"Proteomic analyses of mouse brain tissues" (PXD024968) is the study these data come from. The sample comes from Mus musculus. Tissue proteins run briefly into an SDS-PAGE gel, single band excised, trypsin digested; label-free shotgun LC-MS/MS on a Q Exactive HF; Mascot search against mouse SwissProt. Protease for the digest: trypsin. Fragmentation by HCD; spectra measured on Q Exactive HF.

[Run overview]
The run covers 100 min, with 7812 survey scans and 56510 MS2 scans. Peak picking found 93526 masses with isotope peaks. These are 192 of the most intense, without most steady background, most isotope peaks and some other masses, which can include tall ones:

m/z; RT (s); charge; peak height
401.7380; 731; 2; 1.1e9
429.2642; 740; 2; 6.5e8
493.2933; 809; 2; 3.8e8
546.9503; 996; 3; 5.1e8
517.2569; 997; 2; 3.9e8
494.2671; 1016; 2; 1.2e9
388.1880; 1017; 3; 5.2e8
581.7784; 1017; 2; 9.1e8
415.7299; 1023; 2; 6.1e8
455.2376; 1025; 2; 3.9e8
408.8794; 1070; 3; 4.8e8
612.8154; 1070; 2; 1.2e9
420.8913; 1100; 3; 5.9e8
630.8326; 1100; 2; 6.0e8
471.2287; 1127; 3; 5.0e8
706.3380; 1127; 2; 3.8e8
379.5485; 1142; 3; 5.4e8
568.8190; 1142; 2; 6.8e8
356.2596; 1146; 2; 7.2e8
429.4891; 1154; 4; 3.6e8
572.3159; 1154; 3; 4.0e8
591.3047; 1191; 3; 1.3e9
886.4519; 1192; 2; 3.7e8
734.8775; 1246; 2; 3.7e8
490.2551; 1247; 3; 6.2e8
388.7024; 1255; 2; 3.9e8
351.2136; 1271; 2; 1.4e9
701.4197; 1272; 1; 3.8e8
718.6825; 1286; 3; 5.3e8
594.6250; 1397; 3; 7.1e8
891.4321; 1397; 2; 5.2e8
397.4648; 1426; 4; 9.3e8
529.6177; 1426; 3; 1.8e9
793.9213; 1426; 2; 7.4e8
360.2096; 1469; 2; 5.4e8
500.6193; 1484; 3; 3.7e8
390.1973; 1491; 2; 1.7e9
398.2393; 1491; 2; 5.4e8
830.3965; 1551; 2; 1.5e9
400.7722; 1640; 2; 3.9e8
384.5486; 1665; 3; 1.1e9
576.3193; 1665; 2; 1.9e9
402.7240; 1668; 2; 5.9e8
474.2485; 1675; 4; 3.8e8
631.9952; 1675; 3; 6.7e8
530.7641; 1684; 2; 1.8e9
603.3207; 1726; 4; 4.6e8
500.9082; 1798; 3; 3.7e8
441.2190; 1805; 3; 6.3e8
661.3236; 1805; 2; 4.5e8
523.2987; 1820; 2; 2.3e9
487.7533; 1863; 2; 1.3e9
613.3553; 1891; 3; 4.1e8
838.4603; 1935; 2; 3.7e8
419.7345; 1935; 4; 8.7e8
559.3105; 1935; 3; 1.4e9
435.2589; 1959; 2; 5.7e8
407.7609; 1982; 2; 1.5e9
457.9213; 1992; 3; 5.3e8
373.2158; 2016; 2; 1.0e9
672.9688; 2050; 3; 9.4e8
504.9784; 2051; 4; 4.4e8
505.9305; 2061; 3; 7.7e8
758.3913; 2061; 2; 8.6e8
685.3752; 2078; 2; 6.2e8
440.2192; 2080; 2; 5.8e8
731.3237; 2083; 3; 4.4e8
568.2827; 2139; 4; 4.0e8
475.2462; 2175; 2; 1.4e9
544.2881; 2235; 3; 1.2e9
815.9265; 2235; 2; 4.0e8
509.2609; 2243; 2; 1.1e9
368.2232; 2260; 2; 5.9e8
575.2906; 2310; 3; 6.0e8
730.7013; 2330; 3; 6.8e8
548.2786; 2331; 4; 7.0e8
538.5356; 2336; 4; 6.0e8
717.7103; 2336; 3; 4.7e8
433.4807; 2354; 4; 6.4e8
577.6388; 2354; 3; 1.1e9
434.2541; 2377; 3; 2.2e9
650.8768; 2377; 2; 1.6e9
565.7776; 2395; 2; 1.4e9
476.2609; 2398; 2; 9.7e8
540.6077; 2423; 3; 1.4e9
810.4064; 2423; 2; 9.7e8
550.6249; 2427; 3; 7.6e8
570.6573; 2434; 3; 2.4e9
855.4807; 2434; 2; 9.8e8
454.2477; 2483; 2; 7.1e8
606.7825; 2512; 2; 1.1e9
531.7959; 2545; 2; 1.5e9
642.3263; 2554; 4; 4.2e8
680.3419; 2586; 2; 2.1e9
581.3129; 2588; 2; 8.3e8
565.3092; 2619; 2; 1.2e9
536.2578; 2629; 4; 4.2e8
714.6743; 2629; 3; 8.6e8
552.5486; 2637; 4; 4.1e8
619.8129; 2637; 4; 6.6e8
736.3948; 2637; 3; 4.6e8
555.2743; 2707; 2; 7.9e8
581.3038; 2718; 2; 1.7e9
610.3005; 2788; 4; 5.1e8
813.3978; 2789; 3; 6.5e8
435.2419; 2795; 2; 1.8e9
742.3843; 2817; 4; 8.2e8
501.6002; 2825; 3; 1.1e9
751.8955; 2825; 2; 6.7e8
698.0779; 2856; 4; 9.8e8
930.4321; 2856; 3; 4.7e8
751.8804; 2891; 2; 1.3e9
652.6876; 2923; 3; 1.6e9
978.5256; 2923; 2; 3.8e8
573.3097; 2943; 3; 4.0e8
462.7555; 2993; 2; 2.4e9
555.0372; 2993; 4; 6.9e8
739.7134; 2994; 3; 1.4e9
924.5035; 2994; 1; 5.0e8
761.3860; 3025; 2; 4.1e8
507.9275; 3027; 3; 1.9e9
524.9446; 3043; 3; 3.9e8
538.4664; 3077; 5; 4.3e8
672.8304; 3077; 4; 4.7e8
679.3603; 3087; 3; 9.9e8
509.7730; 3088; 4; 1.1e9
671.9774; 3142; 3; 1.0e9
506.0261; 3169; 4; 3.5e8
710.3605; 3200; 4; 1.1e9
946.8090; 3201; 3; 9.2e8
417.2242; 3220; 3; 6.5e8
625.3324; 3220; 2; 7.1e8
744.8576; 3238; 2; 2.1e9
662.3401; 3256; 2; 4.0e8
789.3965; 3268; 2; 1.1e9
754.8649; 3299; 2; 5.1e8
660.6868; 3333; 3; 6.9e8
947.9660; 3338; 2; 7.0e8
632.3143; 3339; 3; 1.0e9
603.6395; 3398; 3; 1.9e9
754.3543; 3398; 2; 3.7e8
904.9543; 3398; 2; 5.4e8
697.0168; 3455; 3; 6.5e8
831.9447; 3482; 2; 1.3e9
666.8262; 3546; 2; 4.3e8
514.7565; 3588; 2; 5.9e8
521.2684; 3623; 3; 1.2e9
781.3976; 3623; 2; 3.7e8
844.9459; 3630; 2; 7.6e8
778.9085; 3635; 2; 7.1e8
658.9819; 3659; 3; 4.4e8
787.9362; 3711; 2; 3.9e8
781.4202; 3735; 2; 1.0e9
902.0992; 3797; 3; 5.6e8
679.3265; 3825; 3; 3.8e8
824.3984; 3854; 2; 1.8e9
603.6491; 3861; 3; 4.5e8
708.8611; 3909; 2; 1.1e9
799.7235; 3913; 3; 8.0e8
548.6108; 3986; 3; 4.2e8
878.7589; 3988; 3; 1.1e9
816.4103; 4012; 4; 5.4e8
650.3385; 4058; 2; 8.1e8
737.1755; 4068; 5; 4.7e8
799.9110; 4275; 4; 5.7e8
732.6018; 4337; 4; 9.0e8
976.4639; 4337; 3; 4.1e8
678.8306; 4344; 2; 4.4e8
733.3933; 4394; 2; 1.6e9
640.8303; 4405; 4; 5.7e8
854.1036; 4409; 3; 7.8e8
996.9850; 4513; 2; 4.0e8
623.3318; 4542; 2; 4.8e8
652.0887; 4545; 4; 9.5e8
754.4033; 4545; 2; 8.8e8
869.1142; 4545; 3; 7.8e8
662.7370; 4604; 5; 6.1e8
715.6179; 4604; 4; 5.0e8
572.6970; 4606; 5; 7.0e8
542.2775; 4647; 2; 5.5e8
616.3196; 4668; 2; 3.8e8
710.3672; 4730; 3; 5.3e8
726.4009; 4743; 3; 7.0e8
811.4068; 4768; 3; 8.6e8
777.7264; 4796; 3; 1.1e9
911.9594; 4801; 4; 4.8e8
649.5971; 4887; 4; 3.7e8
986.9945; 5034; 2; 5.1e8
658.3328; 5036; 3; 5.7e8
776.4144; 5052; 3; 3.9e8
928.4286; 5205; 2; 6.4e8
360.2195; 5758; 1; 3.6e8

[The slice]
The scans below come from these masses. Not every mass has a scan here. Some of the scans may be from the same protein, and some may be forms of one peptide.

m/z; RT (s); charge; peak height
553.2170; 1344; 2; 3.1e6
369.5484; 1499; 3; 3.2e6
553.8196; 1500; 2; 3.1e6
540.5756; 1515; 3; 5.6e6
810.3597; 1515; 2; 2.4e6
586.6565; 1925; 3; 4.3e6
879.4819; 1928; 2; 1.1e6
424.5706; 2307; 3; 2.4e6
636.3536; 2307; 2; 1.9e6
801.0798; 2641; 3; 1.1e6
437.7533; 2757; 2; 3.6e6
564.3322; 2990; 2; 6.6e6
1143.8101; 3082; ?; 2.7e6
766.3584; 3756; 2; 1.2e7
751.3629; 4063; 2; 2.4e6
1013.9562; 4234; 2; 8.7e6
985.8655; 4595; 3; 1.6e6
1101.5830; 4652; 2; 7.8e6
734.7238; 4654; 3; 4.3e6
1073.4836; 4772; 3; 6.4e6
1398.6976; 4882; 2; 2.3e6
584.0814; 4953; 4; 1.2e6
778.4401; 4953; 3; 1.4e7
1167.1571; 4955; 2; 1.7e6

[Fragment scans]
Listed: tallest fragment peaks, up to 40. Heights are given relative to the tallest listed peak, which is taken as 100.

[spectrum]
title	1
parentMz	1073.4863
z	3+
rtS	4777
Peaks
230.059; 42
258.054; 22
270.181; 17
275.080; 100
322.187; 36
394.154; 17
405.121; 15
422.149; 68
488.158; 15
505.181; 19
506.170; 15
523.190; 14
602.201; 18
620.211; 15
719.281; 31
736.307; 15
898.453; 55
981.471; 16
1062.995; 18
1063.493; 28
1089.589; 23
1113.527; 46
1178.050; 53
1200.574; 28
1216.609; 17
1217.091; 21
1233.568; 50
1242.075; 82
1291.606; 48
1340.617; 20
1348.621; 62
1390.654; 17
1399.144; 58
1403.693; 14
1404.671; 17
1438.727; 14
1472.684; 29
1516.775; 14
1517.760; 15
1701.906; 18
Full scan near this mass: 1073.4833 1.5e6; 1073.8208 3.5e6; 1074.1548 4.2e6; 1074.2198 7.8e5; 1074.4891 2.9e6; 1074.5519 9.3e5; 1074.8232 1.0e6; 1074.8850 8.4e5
Best match: C[Carbamidomethyl]NFTNVQETYFEVTELTEDQRYEFR
Conf.: 90%
Close rivals: none found
From: Titin (Ttn, A2ASS6)
Peak labels:
| m/z | ion |
|---|---|
| 258.054 | b(2)-NH3 |
| 275.080 | b(2) |
| 322.187 | y(2) |
| 394.154 | a(3) |
| 405.121 | b(3)-NH3 |
| 422.149 | b(3) |
| 505.181 | b(4)-H2O |
| 506.170 | b(4)-NH3 |
| 620.211 | b(5)-NH3 |
| 719.281 | b(6)-NH3 |
| 736.307 | b(6) |
| 898.453 | y(6) |
| 981.471 | y(15) 2+ |
| 1062.995 | y(16) 2+ |
| 1063.493 | y(16) 2+ iso1 |
| 1113.527 | y(17) 2+ |
| 1178.050 | y(18) 2+ |
| 1242.075 | y(19) 2+ |
| 1291.606 | y(20) 2+ |
| 1348.621 | y(21) 2+ |
| 1399.144 | y(22) 2+ |
| 1472.684 | y(23) 2+ |

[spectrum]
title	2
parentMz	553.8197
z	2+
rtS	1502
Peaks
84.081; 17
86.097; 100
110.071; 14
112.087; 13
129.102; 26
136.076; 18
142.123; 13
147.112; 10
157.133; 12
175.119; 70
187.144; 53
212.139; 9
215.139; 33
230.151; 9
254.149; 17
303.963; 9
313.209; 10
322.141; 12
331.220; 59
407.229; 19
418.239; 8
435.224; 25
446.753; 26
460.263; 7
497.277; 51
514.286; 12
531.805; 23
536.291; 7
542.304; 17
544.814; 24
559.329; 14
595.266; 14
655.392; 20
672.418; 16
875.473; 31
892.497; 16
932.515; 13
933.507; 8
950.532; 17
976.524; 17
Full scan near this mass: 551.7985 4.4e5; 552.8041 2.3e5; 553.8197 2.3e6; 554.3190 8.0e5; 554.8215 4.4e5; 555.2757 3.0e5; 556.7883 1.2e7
Best match: ITGYIVERR
Conf.: 99%
Close rivals: none found
From: Titin (Ttn, A2ASS6)
Peak labels:
| m/z | ion |
|---|---|
| 86.097 | Imm-L/I |
| 112.087 | Imm-R-NH3 |
| 136.076 | Imm-Y |
| 175.119 | y(1) |
| 187.144 | a(2) |
| 215.139 | b(2) |
| 254.149 | b(3)-H2O |
| 313.209 | y(2)-H2O |
| 322.141 | int. TGY |
| 331.220 | y(2) |
| 407.229 | a(4) |
| 418.239 | y(6) 2+ |
| 435.224 | b(4) |
| 446.753 | y(7) 2+ |
| 460.263 | y(3) |
| 497.277 | y(8) 2+ |
| 542.304 | y(4)-NH3 |
| 544.814 | precursor-H2O 2+ |
| 559.329 | y(4) |
| 655.392 | y(5)-NH3 |
| 672.418 | y(5) |
| 875.473 | y(7)-NH3 |
| 892.497 | y(7) |
| 932.515 | b(8) |
| 976.524 | y(8)-NH3 |

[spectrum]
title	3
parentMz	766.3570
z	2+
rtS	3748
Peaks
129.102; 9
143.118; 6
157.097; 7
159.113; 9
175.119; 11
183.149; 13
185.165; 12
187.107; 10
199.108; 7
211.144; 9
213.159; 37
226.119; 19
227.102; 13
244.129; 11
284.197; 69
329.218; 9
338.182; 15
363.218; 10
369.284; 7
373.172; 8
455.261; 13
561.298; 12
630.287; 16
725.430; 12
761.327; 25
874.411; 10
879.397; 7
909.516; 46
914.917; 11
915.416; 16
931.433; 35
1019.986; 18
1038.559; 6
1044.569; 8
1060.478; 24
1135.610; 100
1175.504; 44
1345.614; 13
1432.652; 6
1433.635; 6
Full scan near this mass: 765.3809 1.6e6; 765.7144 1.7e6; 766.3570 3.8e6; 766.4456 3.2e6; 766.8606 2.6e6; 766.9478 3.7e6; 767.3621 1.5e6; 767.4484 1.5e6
Best match: VSGLDEGLMYEYR
Conf.: 99%
Close rivals: none found
From: Titin (Ttn, A2ASS6)
Peak labels:
| m/z | ion |
|---|---|
| 159.113 | a(2) |
| 175.119 | y(1) |
| 187.107 | b(2) |
| 226.119 | b(3)-H2O |
| 244.129 | b(3) |
| 338.182 | y(2) |
| 373.172 | int. SGLD |
| 630.287 | y(4) |
| 761.327 | y(5) |
| 874.411 | y(6) |
| 931.433 | y(7) |
| 1060.478 | y(8) |
| 1175.504 | y(9) |
| 1345.614 | y(11) |
| 1432.652 | y(12) |
Likely also present: VLALPEPSPAAPTLR [z=2] - b(2) 213.159, b(3) 284.197, y(7) 725.430, y(9) 909.516, y(10) 1038.559, y(11) 1135.610

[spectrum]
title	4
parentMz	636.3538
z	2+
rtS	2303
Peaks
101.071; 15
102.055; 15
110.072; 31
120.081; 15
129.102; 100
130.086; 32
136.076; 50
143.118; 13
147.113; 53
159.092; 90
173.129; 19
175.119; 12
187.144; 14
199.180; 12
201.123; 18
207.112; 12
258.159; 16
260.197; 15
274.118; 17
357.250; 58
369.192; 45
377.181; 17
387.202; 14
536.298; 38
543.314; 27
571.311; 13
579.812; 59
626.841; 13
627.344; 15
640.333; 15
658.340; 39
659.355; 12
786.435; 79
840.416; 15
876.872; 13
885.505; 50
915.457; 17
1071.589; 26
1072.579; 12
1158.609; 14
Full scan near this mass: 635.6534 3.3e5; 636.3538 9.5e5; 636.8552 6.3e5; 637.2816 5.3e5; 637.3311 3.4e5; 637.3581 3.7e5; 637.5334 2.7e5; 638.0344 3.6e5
Best match: ISWVKDGEPLK
Conf.: 99%
Close rivals: none found
From: Titin (Ttn, A2ASS6)
Peak labels:
| m/z | ion |
|---|---|
| 102.055 | Imm-E |
| 129.102 | y(1)-H2O |
| 130.086 | y(1)-NH3 |
| 147.113 | y(1) |
| 159.092 | Imm-W |
| 173.129 | a(2) |
| 201.123 | b(2) |
| 260.197 | y(2) |
| 274.118 | int. SW |
| 357.250 | y(3) |
| 369.192 | b(3)-H2O |
| 387.202 | b(3) |
| 536.298 | y(9) 2+ |
| 543.314 | y(5) |
| 579.812 | y(10) 2+ |
| 627.344 | precursor-H2O 2+ |
| 640.333 | y(6)-H2O |
| 658.340 | y(6) |
| 786.435 | y(7) |
| 885.505 | y(8) |
| 915.457 | b(8) |
| 1071.589 | y(9) |
| 1158.609 | y(10) |

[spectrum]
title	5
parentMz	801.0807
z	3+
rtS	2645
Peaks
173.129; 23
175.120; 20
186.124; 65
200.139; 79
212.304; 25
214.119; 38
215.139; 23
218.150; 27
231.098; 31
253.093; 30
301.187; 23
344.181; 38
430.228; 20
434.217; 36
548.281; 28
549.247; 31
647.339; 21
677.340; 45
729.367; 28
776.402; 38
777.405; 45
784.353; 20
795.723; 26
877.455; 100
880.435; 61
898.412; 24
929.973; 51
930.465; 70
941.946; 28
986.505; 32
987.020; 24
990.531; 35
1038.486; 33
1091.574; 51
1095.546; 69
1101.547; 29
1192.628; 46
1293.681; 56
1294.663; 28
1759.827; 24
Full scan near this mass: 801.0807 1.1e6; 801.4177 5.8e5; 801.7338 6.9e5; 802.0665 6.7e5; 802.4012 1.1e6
Best match: AKTEIVSTDYTTTLTVKDC[Carbamidomethyl]VR
Conf.: 99%
Close rivals: none found
From: Titin (Ttn, A2ASS6)
Peak labels:
| m/z | ion |
|---|---|
| 175.120 | y(1) |
| 200.139 | b(2) |
| 215.139 | int. TL |
| 231.098 | int. TE |
| 301.187 | b(3) |
| 344.181 | int. TEI |
| 430.228 | b(4) |
| 434.217 | y(3) |
| 549.247 | y(4) |
| 647.339 | y(11) 2+ |
| 677.340 | y(5) |
| 776.402 | y(6) |
| 777.405 | y(20) 3+ |
| 877.455 | y(7) |
| 880.435 | y(15) 2+ |
| 929.973 | y(16) 2+ |
| 986.505 | y(17) 2+ |
| 990.531 | y(8) |
| 1091.574 | y(9) |
| 1101.547 | y(19) 2+ |
| 1192.628 | y(10) |
| 1293.681 | y(11) |
| 1759.827 | y(15) |

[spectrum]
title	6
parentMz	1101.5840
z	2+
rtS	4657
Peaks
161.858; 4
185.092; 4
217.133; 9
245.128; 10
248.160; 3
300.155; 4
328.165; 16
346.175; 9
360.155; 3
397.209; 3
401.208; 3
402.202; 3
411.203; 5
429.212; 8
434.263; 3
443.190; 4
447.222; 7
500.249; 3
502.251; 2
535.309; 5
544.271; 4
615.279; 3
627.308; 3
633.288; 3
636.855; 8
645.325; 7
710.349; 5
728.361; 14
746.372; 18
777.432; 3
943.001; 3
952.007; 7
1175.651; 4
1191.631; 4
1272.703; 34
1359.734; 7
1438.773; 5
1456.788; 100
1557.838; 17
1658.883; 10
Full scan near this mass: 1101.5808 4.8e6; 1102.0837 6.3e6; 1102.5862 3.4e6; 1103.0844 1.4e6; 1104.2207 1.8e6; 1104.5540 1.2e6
Best match: ALDPFTTPSPPTSLEITSVTK
Conf.: 99%
Close rivals: none found
From: Titin (Ttn, A2ASS6)
Peak labels:
| m/z | ion |
|---|---|
| 185.092 | int. PS |
| 217.133 | int. PF-CO |
| 245.128 | int. PF |
| 248.160 | y(2) |
| 300.155 | b(3) |
| 328.165 | int. PFT-H2O |
| 346.175 | int. PFT |
| 360.155 | int. DPF |
| 397.209 | b(4) |
| 434.263 | y(4) |
| 447.222 | int. PFTT |
| 535.309 | y(5) |
| 544.271 | b(5) |
| 627.308 | b(6)-H2O |
| 636.855 | y(12) 2+ |
| 645.325 | b(6) |
| 728.361 | b(7)-H2O |
| 746.372 | b(7) |
| 777.432 | y(7) |
| 943.001 | y(18)-H2O 2+ |
| 952.007 | y(18) 2+ |
| 1175.651 | y(11) |
| 1272.703 | y(12) |
| 1359.734 | y(13) |
| 1438.773 | y(14)-H2O |
| 1456.788 | y(14) |
| 1557.838 | y(15) |
| 1658.883 | y(16) |

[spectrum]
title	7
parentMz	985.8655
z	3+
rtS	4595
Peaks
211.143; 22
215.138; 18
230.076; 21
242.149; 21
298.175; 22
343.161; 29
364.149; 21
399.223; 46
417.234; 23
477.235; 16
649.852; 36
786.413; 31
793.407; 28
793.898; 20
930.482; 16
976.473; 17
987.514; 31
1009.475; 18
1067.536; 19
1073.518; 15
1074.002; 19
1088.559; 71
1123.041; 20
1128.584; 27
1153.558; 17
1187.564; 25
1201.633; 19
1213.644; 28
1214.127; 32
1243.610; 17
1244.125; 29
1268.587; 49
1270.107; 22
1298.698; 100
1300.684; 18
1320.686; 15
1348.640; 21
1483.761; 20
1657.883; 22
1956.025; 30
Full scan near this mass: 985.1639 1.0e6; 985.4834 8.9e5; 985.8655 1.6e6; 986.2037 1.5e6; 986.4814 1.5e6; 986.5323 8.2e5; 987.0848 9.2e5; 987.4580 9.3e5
Best match: TTITIGWVKPLFDGGAPITGYTVEYKK
Conf.: 90%
Close rivals: none found
From: Titin (Ttn, A2ASS6)
Peak labels:
| m/z | ion |
|---|---|
| 211.143 | int. PL |
| 215.138 | int. TI |
| 230.076 | int. DGG |
| 298.175 | b(3)-H2O |
| 399.223 | b(4)-H2O |
| 417.234 | b(4) |
| 649.852 | y(11) 2+ |
| 930.482 | y(7) |
| 987.514 | y(8) |
| 1088.559 | y(9) |
| 1201.633 | y(10) |
| 1213.644 | y(22) 2+ |
| 1298.698 | y(11) |
| 1320.686 | y(24) 2+ |
| 1483.761 | y(14) |
| 1657.883 | b(16) |
| 1956.025 | y(18) |

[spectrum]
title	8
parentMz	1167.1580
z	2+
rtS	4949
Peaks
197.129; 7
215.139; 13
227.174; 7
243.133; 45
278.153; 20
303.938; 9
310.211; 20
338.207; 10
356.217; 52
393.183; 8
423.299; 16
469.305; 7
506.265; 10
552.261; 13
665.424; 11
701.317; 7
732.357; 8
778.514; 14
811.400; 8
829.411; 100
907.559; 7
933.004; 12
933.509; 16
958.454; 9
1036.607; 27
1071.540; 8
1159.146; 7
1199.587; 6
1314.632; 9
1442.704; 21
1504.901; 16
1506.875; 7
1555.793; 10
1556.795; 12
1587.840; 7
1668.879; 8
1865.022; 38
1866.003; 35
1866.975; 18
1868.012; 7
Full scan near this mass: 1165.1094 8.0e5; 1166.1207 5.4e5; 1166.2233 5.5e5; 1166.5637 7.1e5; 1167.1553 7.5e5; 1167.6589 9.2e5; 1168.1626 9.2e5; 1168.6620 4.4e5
Best match: ELLLPVLIKDQLEPPEIDMK
Conf.: 99%
Close rivals: none found
From: Titin (Ttn, A2ASS6)
Peak labels:
| m/z | ion |
|---|---|
| 197.129 | int. PV |
| 215.139 | a(2) |
| 227.174 | int. LL |
| 243.133 | b(2) |
| 278.153 | y(2) |
| 310.211 | int. LPV |
| 338.207 | b(3)-H2O |
| 356.217 | b(3) |
| 393.183 | y(3) |
| 423.299 | int. LLPV |
| 469.305 | b(4) |
| 506.265 | y(4) |
| 665.424 | b(6) |
| 732.357 | y(6) |
| 778.514 | b(7) |
| 811.400 | y(7)-H2O |
| 829.411 | y(7) |
| 933.004 | y(16) 2+ |
| 933.509 | y(16) 2+ iso1 |
| 958.454 | y(8) |
| 1071.540 | y(9) |
| 1199.587 | y(10) |
| 1314.632 | y(11) |
| 1442.704 | y(12) |
| 1504.901 | b(13) |
| 1555.793 | y(13) |
| 1556.795 | y(13) iso1 |
| 1668.879 | y(14) |
| 1865.022 | y(16) |

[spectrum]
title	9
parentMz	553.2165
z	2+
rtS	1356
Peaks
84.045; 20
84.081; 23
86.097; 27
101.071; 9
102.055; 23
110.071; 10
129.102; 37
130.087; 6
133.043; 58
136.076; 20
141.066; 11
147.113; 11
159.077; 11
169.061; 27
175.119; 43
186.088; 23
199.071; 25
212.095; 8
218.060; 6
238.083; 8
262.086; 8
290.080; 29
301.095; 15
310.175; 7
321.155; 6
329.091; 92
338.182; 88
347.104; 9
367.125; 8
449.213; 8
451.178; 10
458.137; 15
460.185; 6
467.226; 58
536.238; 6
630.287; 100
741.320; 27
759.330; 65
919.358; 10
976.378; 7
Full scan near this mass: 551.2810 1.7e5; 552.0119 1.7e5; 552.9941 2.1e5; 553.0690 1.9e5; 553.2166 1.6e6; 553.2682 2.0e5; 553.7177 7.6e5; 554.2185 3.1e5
Best match: EGC[Carbamidomethyl]EYEYR
Conf.: 99%
Close rivals: none found
From: Titin (Ttn, A2ASS6)
Peak labels:
| m/z | ion |
|---|---|
| 84.045 | Imm-E-H2O |
| 102.055 | a(1) |
| 133.043 | Imm-C(cam) |
| 136.076 | Imm-Y |
| 159.077 | a(2) |
| 169.061 | b(2)-H2O |
| 175.119 | y(1) |
| 218.060 | int. GC[Carbamidomethyl] |
| 262.086 | int. C[Carbamidomethyl]E-CO |
| 290.080 | int. C[Carbamidomethyl]E |
| 321.155 | y(2)-NH3 |
| 329.091 | b(3)-H2O |
| 338.182 | y(2) |
| 347.104 | b(3) |
| 449.213 | y(3)-H2O |
| 451.178 | y(6)-H2O 2+ |
| 458.137 | b(4)-H2O |
| 460.185 | y(6) 2+ |
| 467.226 | y(3) |
| 630.287 | y(4) |
| 741.320 | y(5)-H2O |
| 759.330 | y(5) |
| 919.358 | y(6) |
| 976.378 | y(7) |

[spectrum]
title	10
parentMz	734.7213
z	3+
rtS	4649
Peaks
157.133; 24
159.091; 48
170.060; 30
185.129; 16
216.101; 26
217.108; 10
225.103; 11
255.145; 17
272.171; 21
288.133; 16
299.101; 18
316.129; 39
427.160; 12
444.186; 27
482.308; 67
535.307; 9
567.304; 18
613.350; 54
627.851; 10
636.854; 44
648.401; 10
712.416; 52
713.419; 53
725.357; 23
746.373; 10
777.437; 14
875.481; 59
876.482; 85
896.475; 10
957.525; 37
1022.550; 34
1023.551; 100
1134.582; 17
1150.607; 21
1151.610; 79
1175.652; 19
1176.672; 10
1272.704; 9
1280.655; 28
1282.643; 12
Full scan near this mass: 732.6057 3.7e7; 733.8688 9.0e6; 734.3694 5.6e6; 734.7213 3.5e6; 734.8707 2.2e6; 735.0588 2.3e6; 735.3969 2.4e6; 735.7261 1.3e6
The same neutral mass as scan 6, in a different charge state and at about the same time. The peaks in common include that scan's b(7), y(5), y(7), y(11), y(12) and y(12) 2+.
Best match: ALDPFTTPSPPTSLEITSVTK
Conf.: 90%
Close rivals: none found
From: Titin (Ttn, A2ASS6)
Peak labels:
| m/z | ion |
|---|---|
| 157.133 | a(2) |
| 185.129 | b(2) |
| 535.307 | y(5) |
| 627.851 | y(12)-H2O 2+ |
| 636.854 | y(12) 2+ |
| 746.373 | b(7) |
| 777.437 | y(7) |
| 1175.652 | y(11) |
| 1272.704 | y(12) |

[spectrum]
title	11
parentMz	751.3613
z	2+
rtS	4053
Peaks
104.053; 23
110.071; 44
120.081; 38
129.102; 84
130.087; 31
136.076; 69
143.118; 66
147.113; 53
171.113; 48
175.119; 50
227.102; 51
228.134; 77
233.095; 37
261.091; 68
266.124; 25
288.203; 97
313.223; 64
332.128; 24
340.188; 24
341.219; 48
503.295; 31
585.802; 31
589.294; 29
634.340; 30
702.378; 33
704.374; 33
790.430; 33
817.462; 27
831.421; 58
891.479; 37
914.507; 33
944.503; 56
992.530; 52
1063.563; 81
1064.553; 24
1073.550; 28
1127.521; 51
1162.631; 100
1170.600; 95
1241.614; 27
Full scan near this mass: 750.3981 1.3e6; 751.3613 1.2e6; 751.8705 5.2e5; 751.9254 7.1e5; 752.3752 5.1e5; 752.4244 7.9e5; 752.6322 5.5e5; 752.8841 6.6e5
Best match: MEAPEIELDADLR
Conf.: 99%
Close rivals: none found
From: Titin (Ttn, A2ASS6)
Peak labels:
| m/z | ion |
|---|---|
| 104.053 | Imm-M |
| 175.119 | y(1) |
| 233.095 | a(2) |
| 261.091 | b(2) |
| 288.203 | y(2) |
| 332.128 | b(3) |
| 340.188 | int. PEI |
| 585.802 | y(10) 2+ |
| 589.294 | y(5) |
| 702.378 | y(6) |
| 831.421 | y(7) |
| 944.503 | y(8) |
| 1073.550 | y(9) |
| 1170.600 | y(10) |
Likely also present: AVGIVATTGVSTEIGK [z=2] - y(1) 147.113, b(2) 171.113, b(3) 228.134, b(4) 341.219, y(6) 634.340, y(8) 790.430, y(9) 891.479, y(10) 992.530, y(11) 1063.563, y(12) 1162.631

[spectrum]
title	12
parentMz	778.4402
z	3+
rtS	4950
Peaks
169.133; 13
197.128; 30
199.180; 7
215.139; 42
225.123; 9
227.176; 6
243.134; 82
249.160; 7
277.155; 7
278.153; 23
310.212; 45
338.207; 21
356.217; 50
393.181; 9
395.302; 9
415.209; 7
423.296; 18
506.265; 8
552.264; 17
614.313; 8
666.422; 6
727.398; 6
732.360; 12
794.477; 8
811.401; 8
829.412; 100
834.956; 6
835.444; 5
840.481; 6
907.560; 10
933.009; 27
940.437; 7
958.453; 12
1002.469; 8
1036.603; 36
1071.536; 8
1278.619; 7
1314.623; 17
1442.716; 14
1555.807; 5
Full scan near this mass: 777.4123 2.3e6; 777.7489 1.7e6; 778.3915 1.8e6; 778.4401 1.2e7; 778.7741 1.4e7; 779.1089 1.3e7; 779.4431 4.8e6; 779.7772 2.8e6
Same neutral mass as scan 8, at another charge and at about the same time. Recurring here: scan 8's y(6), y(7), y(8), y(9), y(11), y(12), y(13) and y(16) 2+.
Best match: ELLLPVLIKDQLEPPEIDMK
Conf.: 99%
Close rivals: none found
From: Titin (Ttn, A2ASS6)
Peak labels:
| m/z | ion |
|---|---|
| 169.133 | int. PV-CO |
| 197.128 | int. PV |
| 199.180 | int. LL-CO |
| 215.139 | a(2) |
| 225.123 | b(2)-H2O |
| 227.176 | int. LL |
| 243.134 | b(2) |
| 278.153 | y(2) |
| 310.212 | int. LPV |
| 338.207 | b(3)-H2O |
| 356.217 | b(3) |
| 393.181 | y(3) |
| 415.209 | y(7) 2+ |
| 423.296 | int. LLPV |
| 506.265 | y(4) |
| 552.264 | int. PPEID |
| 666.422 | int. PVLIKD |
| 732.360 | y(6) |
| 811.401 | y(7)-H2O |
| 829.412 | y(7) |
| 933.009 | y(16) 2+ |
| 940.437 | y(8)-H2O |
| 958.453 | y(8) |
| 1071.536 | y(9) |
| 1314.623 | y(11) |
| 1442.716 | y(12) |
| 1555.807 | y(13) |

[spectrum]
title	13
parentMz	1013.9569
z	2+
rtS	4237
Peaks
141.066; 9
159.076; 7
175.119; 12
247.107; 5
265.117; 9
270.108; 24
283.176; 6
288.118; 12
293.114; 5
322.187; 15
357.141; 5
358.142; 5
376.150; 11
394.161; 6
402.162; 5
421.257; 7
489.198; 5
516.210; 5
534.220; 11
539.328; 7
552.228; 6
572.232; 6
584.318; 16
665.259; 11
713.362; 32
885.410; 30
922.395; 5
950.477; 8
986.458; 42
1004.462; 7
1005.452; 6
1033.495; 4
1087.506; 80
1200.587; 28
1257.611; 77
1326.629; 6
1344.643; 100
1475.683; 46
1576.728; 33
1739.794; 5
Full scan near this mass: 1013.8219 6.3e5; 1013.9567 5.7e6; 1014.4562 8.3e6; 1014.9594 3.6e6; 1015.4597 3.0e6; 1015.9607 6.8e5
Best match: GTEYTMSGLTTGDEYVFR
Conf.: 99%
Close rivals: none found
From: Titin (Ttn, A2ASS6)
Peak labels:
| m/z | ion |
|---|---|
| 141.066 | b(2)-H2O |
| 159.076 | b(2) |
| 175.119 | y(1) |
| 247.107 | int. YT-H2O |
| 265.117 | int. YT |
| 270.108 | b(3)-H2O |
| 288.118 | b(3) |
| 293.114 | int. EY |
| 322.187 | y(2) |
| 376.150 | int. TEY-H2O |
| 394.161 | int. TEY |
| 421.257 | y(3) |
| 534.220 | b(5)-H2O |
| 552.228 | b(5) |
| 584.318 | y(4) |
| 665.259 | b(6)-H2O |
| 713.362 | y(5) |
| 885.410 | y(7) |
| 922.395 | b(9)-H2O |
| 986.458 | y(8) |
| 1005.452 | precursor-NH3 2+ |
| 1087.506 | y(9) |
| 1200.587 | y(10) |
| 1257.611 | y(11) |
| 1326.629 | y(12)-H2O |
| 1344.643 | y(12) |
| 1475.683 | y(13) |
| 1576.728 | y(14) |
| 1739.794 | y(15) |

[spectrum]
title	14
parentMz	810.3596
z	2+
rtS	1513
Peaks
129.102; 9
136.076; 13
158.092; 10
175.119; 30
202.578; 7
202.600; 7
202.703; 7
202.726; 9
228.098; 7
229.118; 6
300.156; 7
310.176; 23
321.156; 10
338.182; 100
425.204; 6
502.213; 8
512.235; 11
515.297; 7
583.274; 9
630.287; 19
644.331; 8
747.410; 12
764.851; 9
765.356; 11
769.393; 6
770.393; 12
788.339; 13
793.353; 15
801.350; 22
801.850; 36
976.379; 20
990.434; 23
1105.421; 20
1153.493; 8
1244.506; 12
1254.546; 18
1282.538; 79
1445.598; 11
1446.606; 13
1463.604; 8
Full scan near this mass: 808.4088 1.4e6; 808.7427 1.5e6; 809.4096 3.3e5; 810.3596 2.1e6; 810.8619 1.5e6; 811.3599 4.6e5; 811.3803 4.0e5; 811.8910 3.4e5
Against scan 9, this peptide measures about 514.29 Da heavier. Shared peaks include scan 9's y(1), y(2), y(4) and y(7).
Best match: STGLREGC[Carbamidomethyl]EYEYR
Conf.: 99%
Close rivals: none found
From: Titin (Ttn, A2ASS6)
Peak labels:
| m/z | ion |
|---|---|
| 136.076 | Imm-Y |
| 158.092 | y(1)-NH3 |
| 175.119 | y(1) |
| 228.098 | b(3)-H2O |
| 321.156 | y(2)-NH3 |
| 338.182 | y(2) |
| 515.297 | b(5) |
| 630.287 | y(4) |
| 644.331 | b(6) |
| 801.350 | precursor-H2O 2+ |
| 801.850 | precursor-NH3 2+ |
| 976.379 | y(7) |
| 990.434 | b(9) |
| 1105.421 | y(8) |
| 1153.493 | b(10) |
| 1244.506 | y(9)-NH3 |
| 1254.546 | a(11) |
| 1282.538 | b(11) |
| 1445.598 | b(12) |
| 1446.606 | b(12) iso1 |

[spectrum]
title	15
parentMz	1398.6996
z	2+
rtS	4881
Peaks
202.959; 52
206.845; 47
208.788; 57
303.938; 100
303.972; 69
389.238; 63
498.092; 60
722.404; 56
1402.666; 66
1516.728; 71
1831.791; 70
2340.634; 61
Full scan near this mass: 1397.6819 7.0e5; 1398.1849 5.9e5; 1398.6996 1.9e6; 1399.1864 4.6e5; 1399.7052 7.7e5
Best match: DSMVLTWTRPVDDGGAEIEGYILEK picked at isotope +2
Conf.: 60%
Close rivals: none found
From: Titin (Ttn, A2ASS6), if the peptide is right
Peak labels:
| m/z | ion |
|---|---|
| 389.238 | y(3) |
| 722.404 | y(6) |
| 1516.728 | b(13) |

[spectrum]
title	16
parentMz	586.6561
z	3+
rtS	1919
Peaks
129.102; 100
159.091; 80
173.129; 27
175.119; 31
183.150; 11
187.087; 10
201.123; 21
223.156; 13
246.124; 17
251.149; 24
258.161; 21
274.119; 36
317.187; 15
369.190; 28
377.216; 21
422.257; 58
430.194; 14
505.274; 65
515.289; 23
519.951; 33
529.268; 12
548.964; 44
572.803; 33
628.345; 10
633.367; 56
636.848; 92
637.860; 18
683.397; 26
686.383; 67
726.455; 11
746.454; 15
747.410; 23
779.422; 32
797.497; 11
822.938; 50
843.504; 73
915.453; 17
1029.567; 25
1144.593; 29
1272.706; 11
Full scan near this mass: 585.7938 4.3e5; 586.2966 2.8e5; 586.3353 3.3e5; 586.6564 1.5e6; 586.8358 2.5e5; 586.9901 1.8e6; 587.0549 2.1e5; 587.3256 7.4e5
Against scan 4, this peptide measures about 486.25 Da heavier. Recurring here: that scan's b(2) and b(8). Shifted by that mass: that scan's y(1) to 633.367 (y(5) here), y(2) to 746.454 (y(6) here), y(3) to 843.504 (y(7) here), y(5) to 1029.567 (y(9) here), y(6) to 1144.593 (y(10) here).
Best match: ISWVKDGEPLKQTTR
Conf.: 99%
Close rivals: none found
From: Titin (Ttn, A2ASS6)
Peak labels:
| m/z | ion |
|---|---|
| 159.091 | Imm-W |
| 173.129 | a(2) |
| 175.119 | y(1) |
| 201.123 | b(2) |
| 246.124 | int. SW-CO |
| 274.119 | int. SW |
| 317.187 | y(5) 2+ |
| 369.190 | b(3)-H2O |
| 377.216 | y(3) |
| 422.257 | y(7) 2+ |
| 430.194 | int. KDGE |
| 505.274 | y(4) |
| 515.289 | y(9) 2+ |
| 519.951 | y(13) 3+ |
| 548.964 | y(14) 3+ |
| 572.803 | y(10) 2+ |
| 633.367 | y(5) |
| 636.848 | y(11) 2+ |
| 686.383 | y(12) 2+ |
| 746.454 | y(6) |
| 779.422 | y(13) 2+ |
| 822.938 | y(14) 2+ |
| 843.504 | y(7) |
| 915.453 | b(8) |
| 1029.567 | y(9) |
| 1144.593 | y(10) |

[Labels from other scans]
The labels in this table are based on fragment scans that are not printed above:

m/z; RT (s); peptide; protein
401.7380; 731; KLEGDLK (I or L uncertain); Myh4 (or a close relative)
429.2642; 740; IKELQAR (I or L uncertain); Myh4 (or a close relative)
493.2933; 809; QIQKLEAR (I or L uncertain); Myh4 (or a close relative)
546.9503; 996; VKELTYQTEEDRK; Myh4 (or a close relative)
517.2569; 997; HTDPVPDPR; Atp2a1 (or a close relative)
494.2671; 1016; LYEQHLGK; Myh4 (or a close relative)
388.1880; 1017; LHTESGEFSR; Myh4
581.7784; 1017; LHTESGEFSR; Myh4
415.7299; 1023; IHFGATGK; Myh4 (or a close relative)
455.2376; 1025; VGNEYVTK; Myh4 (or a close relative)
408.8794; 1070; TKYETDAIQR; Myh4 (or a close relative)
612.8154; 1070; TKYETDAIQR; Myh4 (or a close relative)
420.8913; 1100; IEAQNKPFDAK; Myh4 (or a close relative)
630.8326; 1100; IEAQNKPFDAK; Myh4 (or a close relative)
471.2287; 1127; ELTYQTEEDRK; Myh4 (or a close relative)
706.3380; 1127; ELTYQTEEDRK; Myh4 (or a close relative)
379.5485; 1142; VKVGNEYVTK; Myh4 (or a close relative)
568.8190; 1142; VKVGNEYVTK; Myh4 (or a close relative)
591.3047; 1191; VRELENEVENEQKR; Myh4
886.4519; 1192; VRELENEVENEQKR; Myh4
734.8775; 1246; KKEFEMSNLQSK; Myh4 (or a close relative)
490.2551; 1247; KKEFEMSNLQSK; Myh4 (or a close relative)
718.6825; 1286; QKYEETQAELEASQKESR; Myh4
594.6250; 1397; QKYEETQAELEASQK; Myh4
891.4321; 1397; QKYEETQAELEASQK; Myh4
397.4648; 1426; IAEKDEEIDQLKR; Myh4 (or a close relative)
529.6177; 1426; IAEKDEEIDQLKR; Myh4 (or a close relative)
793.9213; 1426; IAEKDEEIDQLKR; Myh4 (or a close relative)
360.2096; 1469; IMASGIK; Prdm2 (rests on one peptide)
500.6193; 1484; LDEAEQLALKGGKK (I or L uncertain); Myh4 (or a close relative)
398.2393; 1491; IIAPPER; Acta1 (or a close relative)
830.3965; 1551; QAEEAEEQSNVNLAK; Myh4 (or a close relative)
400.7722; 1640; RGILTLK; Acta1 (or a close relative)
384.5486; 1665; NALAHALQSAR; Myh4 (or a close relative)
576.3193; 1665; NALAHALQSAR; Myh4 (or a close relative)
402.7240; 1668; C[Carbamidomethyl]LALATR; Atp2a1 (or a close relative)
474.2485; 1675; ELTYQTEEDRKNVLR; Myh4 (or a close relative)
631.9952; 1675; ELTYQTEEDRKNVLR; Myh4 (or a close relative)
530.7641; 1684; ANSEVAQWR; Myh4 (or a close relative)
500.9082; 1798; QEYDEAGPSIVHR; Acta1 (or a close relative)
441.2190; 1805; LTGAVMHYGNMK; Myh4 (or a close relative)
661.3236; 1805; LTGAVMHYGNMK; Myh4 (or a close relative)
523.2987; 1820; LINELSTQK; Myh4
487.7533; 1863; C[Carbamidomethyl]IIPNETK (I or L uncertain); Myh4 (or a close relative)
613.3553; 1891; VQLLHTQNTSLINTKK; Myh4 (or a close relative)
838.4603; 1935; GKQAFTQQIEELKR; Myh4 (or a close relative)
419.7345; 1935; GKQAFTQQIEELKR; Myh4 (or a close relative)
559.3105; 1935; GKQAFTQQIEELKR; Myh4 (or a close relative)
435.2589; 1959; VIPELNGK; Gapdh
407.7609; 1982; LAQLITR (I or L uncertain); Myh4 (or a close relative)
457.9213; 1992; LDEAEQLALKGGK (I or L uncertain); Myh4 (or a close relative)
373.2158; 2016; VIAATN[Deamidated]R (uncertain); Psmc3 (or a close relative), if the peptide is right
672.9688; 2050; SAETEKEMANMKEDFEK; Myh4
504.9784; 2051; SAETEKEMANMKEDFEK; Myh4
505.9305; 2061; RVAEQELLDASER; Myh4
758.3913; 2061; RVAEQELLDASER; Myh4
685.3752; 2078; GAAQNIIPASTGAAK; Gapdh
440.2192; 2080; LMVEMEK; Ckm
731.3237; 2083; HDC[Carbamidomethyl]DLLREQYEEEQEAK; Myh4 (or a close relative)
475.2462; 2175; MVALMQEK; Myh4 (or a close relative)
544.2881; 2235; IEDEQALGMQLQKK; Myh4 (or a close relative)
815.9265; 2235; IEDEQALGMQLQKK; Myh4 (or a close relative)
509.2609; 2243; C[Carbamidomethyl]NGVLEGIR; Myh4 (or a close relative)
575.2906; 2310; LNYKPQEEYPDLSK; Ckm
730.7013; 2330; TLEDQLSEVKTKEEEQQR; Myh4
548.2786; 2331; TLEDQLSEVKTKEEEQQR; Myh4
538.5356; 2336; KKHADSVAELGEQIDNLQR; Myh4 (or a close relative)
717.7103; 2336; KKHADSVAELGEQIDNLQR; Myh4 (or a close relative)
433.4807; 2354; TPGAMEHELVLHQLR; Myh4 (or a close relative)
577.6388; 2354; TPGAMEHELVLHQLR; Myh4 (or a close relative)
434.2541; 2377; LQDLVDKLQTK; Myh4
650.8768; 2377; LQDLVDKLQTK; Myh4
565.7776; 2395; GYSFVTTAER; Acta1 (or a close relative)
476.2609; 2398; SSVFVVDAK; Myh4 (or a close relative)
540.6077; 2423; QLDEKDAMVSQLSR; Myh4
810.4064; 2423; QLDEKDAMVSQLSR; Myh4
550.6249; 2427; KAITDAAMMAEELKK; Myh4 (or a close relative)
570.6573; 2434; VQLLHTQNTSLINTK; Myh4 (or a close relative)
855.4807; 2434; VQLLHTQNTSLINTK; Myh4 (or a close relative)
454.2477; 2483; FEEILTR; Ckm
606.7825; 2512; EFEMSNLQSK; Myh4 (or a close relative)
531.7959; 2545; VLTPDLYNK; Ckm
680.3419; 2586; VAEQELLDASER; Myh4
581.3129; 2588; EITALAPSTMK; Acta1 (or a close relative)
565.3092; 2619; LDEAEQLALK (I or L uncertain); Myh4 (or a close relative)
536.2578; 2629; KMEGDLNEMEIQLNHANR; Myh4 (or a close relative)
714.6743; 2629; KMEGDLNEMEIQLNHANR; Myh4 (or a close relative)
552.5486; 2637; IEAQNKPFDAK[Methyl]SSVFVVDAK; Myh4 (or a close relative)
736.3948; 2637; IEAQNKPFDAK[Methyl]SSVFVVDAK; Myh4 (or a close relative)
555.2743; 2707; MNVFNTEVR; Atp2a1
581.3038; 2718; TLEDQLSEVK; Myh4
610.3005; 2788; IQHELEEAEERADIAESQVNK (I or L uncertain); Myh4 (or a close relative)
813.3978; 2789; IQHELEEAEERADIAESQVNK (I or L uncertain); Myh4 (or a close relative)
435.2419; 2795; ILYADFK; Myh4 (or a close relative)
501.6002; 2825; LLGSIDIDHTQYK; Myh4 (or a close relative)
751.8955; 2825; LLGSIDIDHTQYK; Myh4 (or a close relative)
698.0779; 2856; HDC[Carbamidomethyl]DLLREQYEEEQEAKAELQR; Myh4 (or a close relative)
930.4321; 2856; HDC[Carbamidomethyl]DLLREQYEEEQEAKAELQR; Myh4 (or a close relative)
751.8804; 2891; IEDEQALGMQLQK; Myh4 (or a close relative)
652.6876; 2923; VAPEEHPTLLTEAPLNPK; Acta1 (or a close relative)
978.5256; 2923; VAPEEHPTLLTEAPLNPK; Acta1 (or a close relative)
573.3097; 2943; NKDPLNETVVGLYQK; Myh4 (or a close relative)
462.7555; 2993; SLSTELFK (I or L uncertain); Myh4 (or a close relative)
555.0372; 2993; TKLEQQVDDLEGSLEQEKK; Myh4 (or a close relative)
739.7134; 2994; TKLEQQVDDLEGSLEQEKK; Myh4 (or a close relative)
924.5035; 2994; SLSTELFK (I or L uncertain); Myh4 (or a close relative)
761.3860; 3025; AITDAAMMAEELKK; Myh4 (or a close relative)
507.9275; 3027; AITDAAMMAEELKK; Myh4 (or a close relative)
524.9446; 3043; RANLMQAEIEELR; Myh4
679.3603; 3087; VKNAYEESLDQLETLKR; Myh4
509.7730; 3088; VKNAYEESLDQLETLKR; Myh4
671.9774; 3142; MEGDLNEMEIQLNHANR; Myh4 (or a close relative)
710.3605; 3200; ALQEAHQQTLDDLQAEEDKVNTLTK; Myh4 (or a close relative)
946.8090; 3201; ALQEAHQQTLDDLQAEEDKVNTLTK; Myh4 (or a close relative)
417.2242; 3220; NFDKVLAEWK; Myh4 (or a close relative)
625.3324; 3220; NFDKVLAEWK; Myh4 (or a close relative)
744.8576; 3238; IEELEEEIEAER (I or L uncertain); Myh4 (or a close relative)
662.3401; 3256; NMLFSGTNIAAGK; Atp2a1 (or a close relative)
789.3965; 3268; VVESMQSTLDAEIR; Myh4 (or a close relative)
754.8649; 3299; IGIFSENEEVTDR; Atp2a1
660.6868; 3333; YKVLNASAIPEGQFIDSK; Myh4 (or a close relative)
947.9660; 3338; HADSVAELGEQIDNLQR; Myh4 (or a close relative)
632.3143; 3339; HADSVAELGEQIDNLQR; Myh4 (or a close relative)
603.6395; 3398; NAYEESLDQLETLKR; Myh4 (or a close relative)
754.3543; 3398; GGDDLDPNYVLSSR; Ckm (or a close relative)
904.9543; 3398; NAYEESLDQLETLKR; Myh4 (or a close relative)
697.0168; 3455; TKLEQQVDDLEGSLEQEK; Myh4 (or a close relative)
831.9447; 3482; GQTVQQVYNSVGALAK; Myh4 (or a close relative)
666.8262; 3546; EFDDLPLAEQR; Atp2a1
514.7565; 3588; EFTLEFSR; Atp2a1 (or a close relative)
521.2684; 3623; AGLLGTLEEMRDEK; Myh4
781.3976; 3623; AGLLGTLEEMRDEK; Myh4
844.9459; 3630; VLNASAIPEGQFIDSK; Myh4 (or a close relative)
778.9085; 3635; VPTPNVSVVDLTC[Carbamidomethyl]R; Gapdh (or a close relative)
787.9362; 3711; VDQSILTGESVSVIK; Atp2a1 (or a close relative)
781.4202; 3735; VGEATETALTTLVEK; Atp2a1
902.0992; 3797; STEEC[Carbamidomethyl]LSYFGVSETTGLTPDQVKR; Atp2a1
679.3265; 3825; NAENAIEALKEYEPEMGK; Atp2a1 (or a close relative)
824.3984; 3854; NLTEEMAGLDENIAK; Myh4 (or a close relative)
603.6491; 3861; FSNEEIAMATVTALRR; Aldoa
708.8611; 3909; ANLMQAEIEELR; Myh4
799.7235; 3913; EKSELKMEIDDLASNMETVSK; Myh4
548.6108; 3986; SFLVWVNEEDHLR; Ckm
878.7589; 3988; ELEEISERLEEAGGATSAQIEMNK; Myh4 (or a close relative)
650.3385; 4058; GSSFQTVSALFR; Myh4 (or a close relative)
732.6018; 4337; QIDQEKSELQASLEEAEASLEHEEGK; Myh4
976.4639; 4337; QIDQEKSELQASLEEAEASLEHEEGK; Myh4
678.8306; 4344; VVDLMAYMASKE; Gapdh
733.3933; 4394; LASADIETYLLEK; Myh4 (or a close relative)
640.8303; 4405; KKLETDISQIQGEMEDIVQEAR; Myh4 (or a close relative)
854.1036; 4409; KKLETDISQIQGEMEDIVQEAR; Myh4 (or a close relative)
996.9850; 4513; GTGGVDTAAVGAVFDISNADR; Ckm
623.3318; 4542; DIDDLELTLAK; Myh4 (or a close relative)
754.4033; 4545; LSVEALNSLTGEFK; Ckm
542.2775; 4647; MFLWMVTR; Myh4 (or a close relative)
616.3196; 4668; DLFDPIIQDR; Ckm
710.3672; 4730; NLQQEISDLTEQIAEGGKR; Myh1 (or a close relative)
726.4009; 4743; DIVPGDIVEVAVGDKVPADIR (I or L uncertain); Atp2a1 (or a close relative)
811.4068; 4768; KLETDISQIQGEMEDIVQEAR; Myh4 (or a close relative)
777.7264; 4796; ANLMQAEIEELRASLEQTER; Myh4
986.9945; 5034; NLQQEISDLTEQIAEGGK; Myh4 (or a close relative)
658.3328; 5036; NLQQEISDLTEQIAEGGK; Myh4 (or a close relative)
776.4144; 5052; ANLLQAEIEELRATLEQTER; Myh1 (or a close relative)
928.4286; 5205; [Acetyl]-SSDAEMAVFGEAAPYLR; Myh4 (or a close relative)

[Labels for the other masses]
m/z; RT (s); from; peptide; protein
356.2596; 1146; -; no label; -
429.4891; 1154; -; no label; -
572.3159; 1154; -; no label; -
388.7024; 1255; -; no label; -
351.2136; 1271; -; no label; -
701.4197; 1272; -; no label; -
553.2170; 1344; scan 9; EGC[Carbamidomethyl]EYEYR; Ttn
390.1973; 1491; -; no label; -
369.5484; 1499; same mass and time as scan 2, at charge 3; ITGYIVERR; Ttn
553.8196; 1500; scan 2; ITGYIVERR; Ttn
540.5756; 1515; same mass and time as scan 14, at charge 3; STGLREGC[Carbamidomethyl]EYEYR; Ttn
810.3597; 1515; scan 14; STGLREGC[Carbamidomethyl]EYEYR; Ttn
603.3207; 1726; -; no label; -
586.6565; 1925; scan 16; ISWVKDGEPLKQTTR; Ttn
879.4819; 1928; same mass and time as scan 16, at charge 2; ISWVKDGEPLKQTTR; Ttn
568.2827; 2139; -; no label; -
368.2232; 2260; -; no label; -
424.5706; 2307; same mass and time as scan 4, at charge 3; ISWVKDGEPLK; Ttn
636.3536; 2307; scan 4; ISWVKDGEPLK; Ttn
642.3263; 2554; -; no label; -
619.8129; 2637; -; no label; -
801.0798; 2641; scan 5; AKTEIVSTDYTTTLTVKDC[Carbamidomethyl]VR; Ttn
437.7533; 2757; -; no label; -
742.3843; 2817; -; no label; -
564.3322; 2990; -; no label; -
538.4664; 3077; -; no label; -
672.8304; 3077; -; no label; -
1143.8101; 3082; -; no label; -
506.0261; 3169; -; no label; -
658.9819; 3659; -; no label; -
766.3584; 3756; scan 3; VSGLDEGLMYEYR; Ttn
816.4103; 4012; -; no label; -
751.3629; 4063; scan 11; MEAPEIELDADLR; Ttn
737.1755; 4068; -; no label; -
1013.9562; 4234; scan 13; GTEYTMSGLTTGDEYVFR; Ttn
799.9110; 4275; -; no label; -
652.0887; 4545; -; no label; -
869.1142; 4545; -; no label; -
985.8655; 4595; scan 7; TTITIGWVKPLFDGGAPITGYTVEYKK; Ttn
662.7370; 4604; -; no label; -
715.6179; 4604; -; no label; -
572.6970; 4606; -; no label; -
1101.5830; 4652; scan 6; ALDPFTTPSPPTSLEITSVTK; Ttn
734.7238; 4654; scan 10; ALDPFTTPSPPTSLEITSVTK; Ttn
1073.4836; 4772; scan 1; C[Carbamidomethyl]NFTNVQETYFEVTELTEDQRYEFR; Ttn
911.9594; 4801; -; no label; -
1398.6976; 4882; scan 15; DSMVLTWTRPVDDGGAEIEGYILEK picked at isotope +2 (uncertain); Ttn, if the peptide is right
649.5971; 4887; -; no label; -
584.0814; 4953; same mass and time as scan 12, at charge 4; ELLLPVLIKDQLEPPEIDMK; Ttn
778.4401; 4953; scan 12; ELLLPVLIKDQLEPPEIDMK; Ttn
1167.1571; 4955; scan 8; ELLLPVLIKDQLEPPEIDMK; Ttn
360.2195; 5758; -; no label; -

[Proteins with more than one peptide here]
- Scans 1, 2, 3, 4, 5, 6, 7, 8, 9, 10, 11, 12, 13, 14 and 16: 13 peptides of Titin (Ttn, A2ASS6). These scans cover residues 26132-26146, 26891-26903, 27437-27449, 27505-27513, 27523-27547, 27623-27643, 27765-27785, 27833-27845, 27887-27913, 27928-27945 and 28249-28268 of its 35213 residues. Scan 15 may belong here too.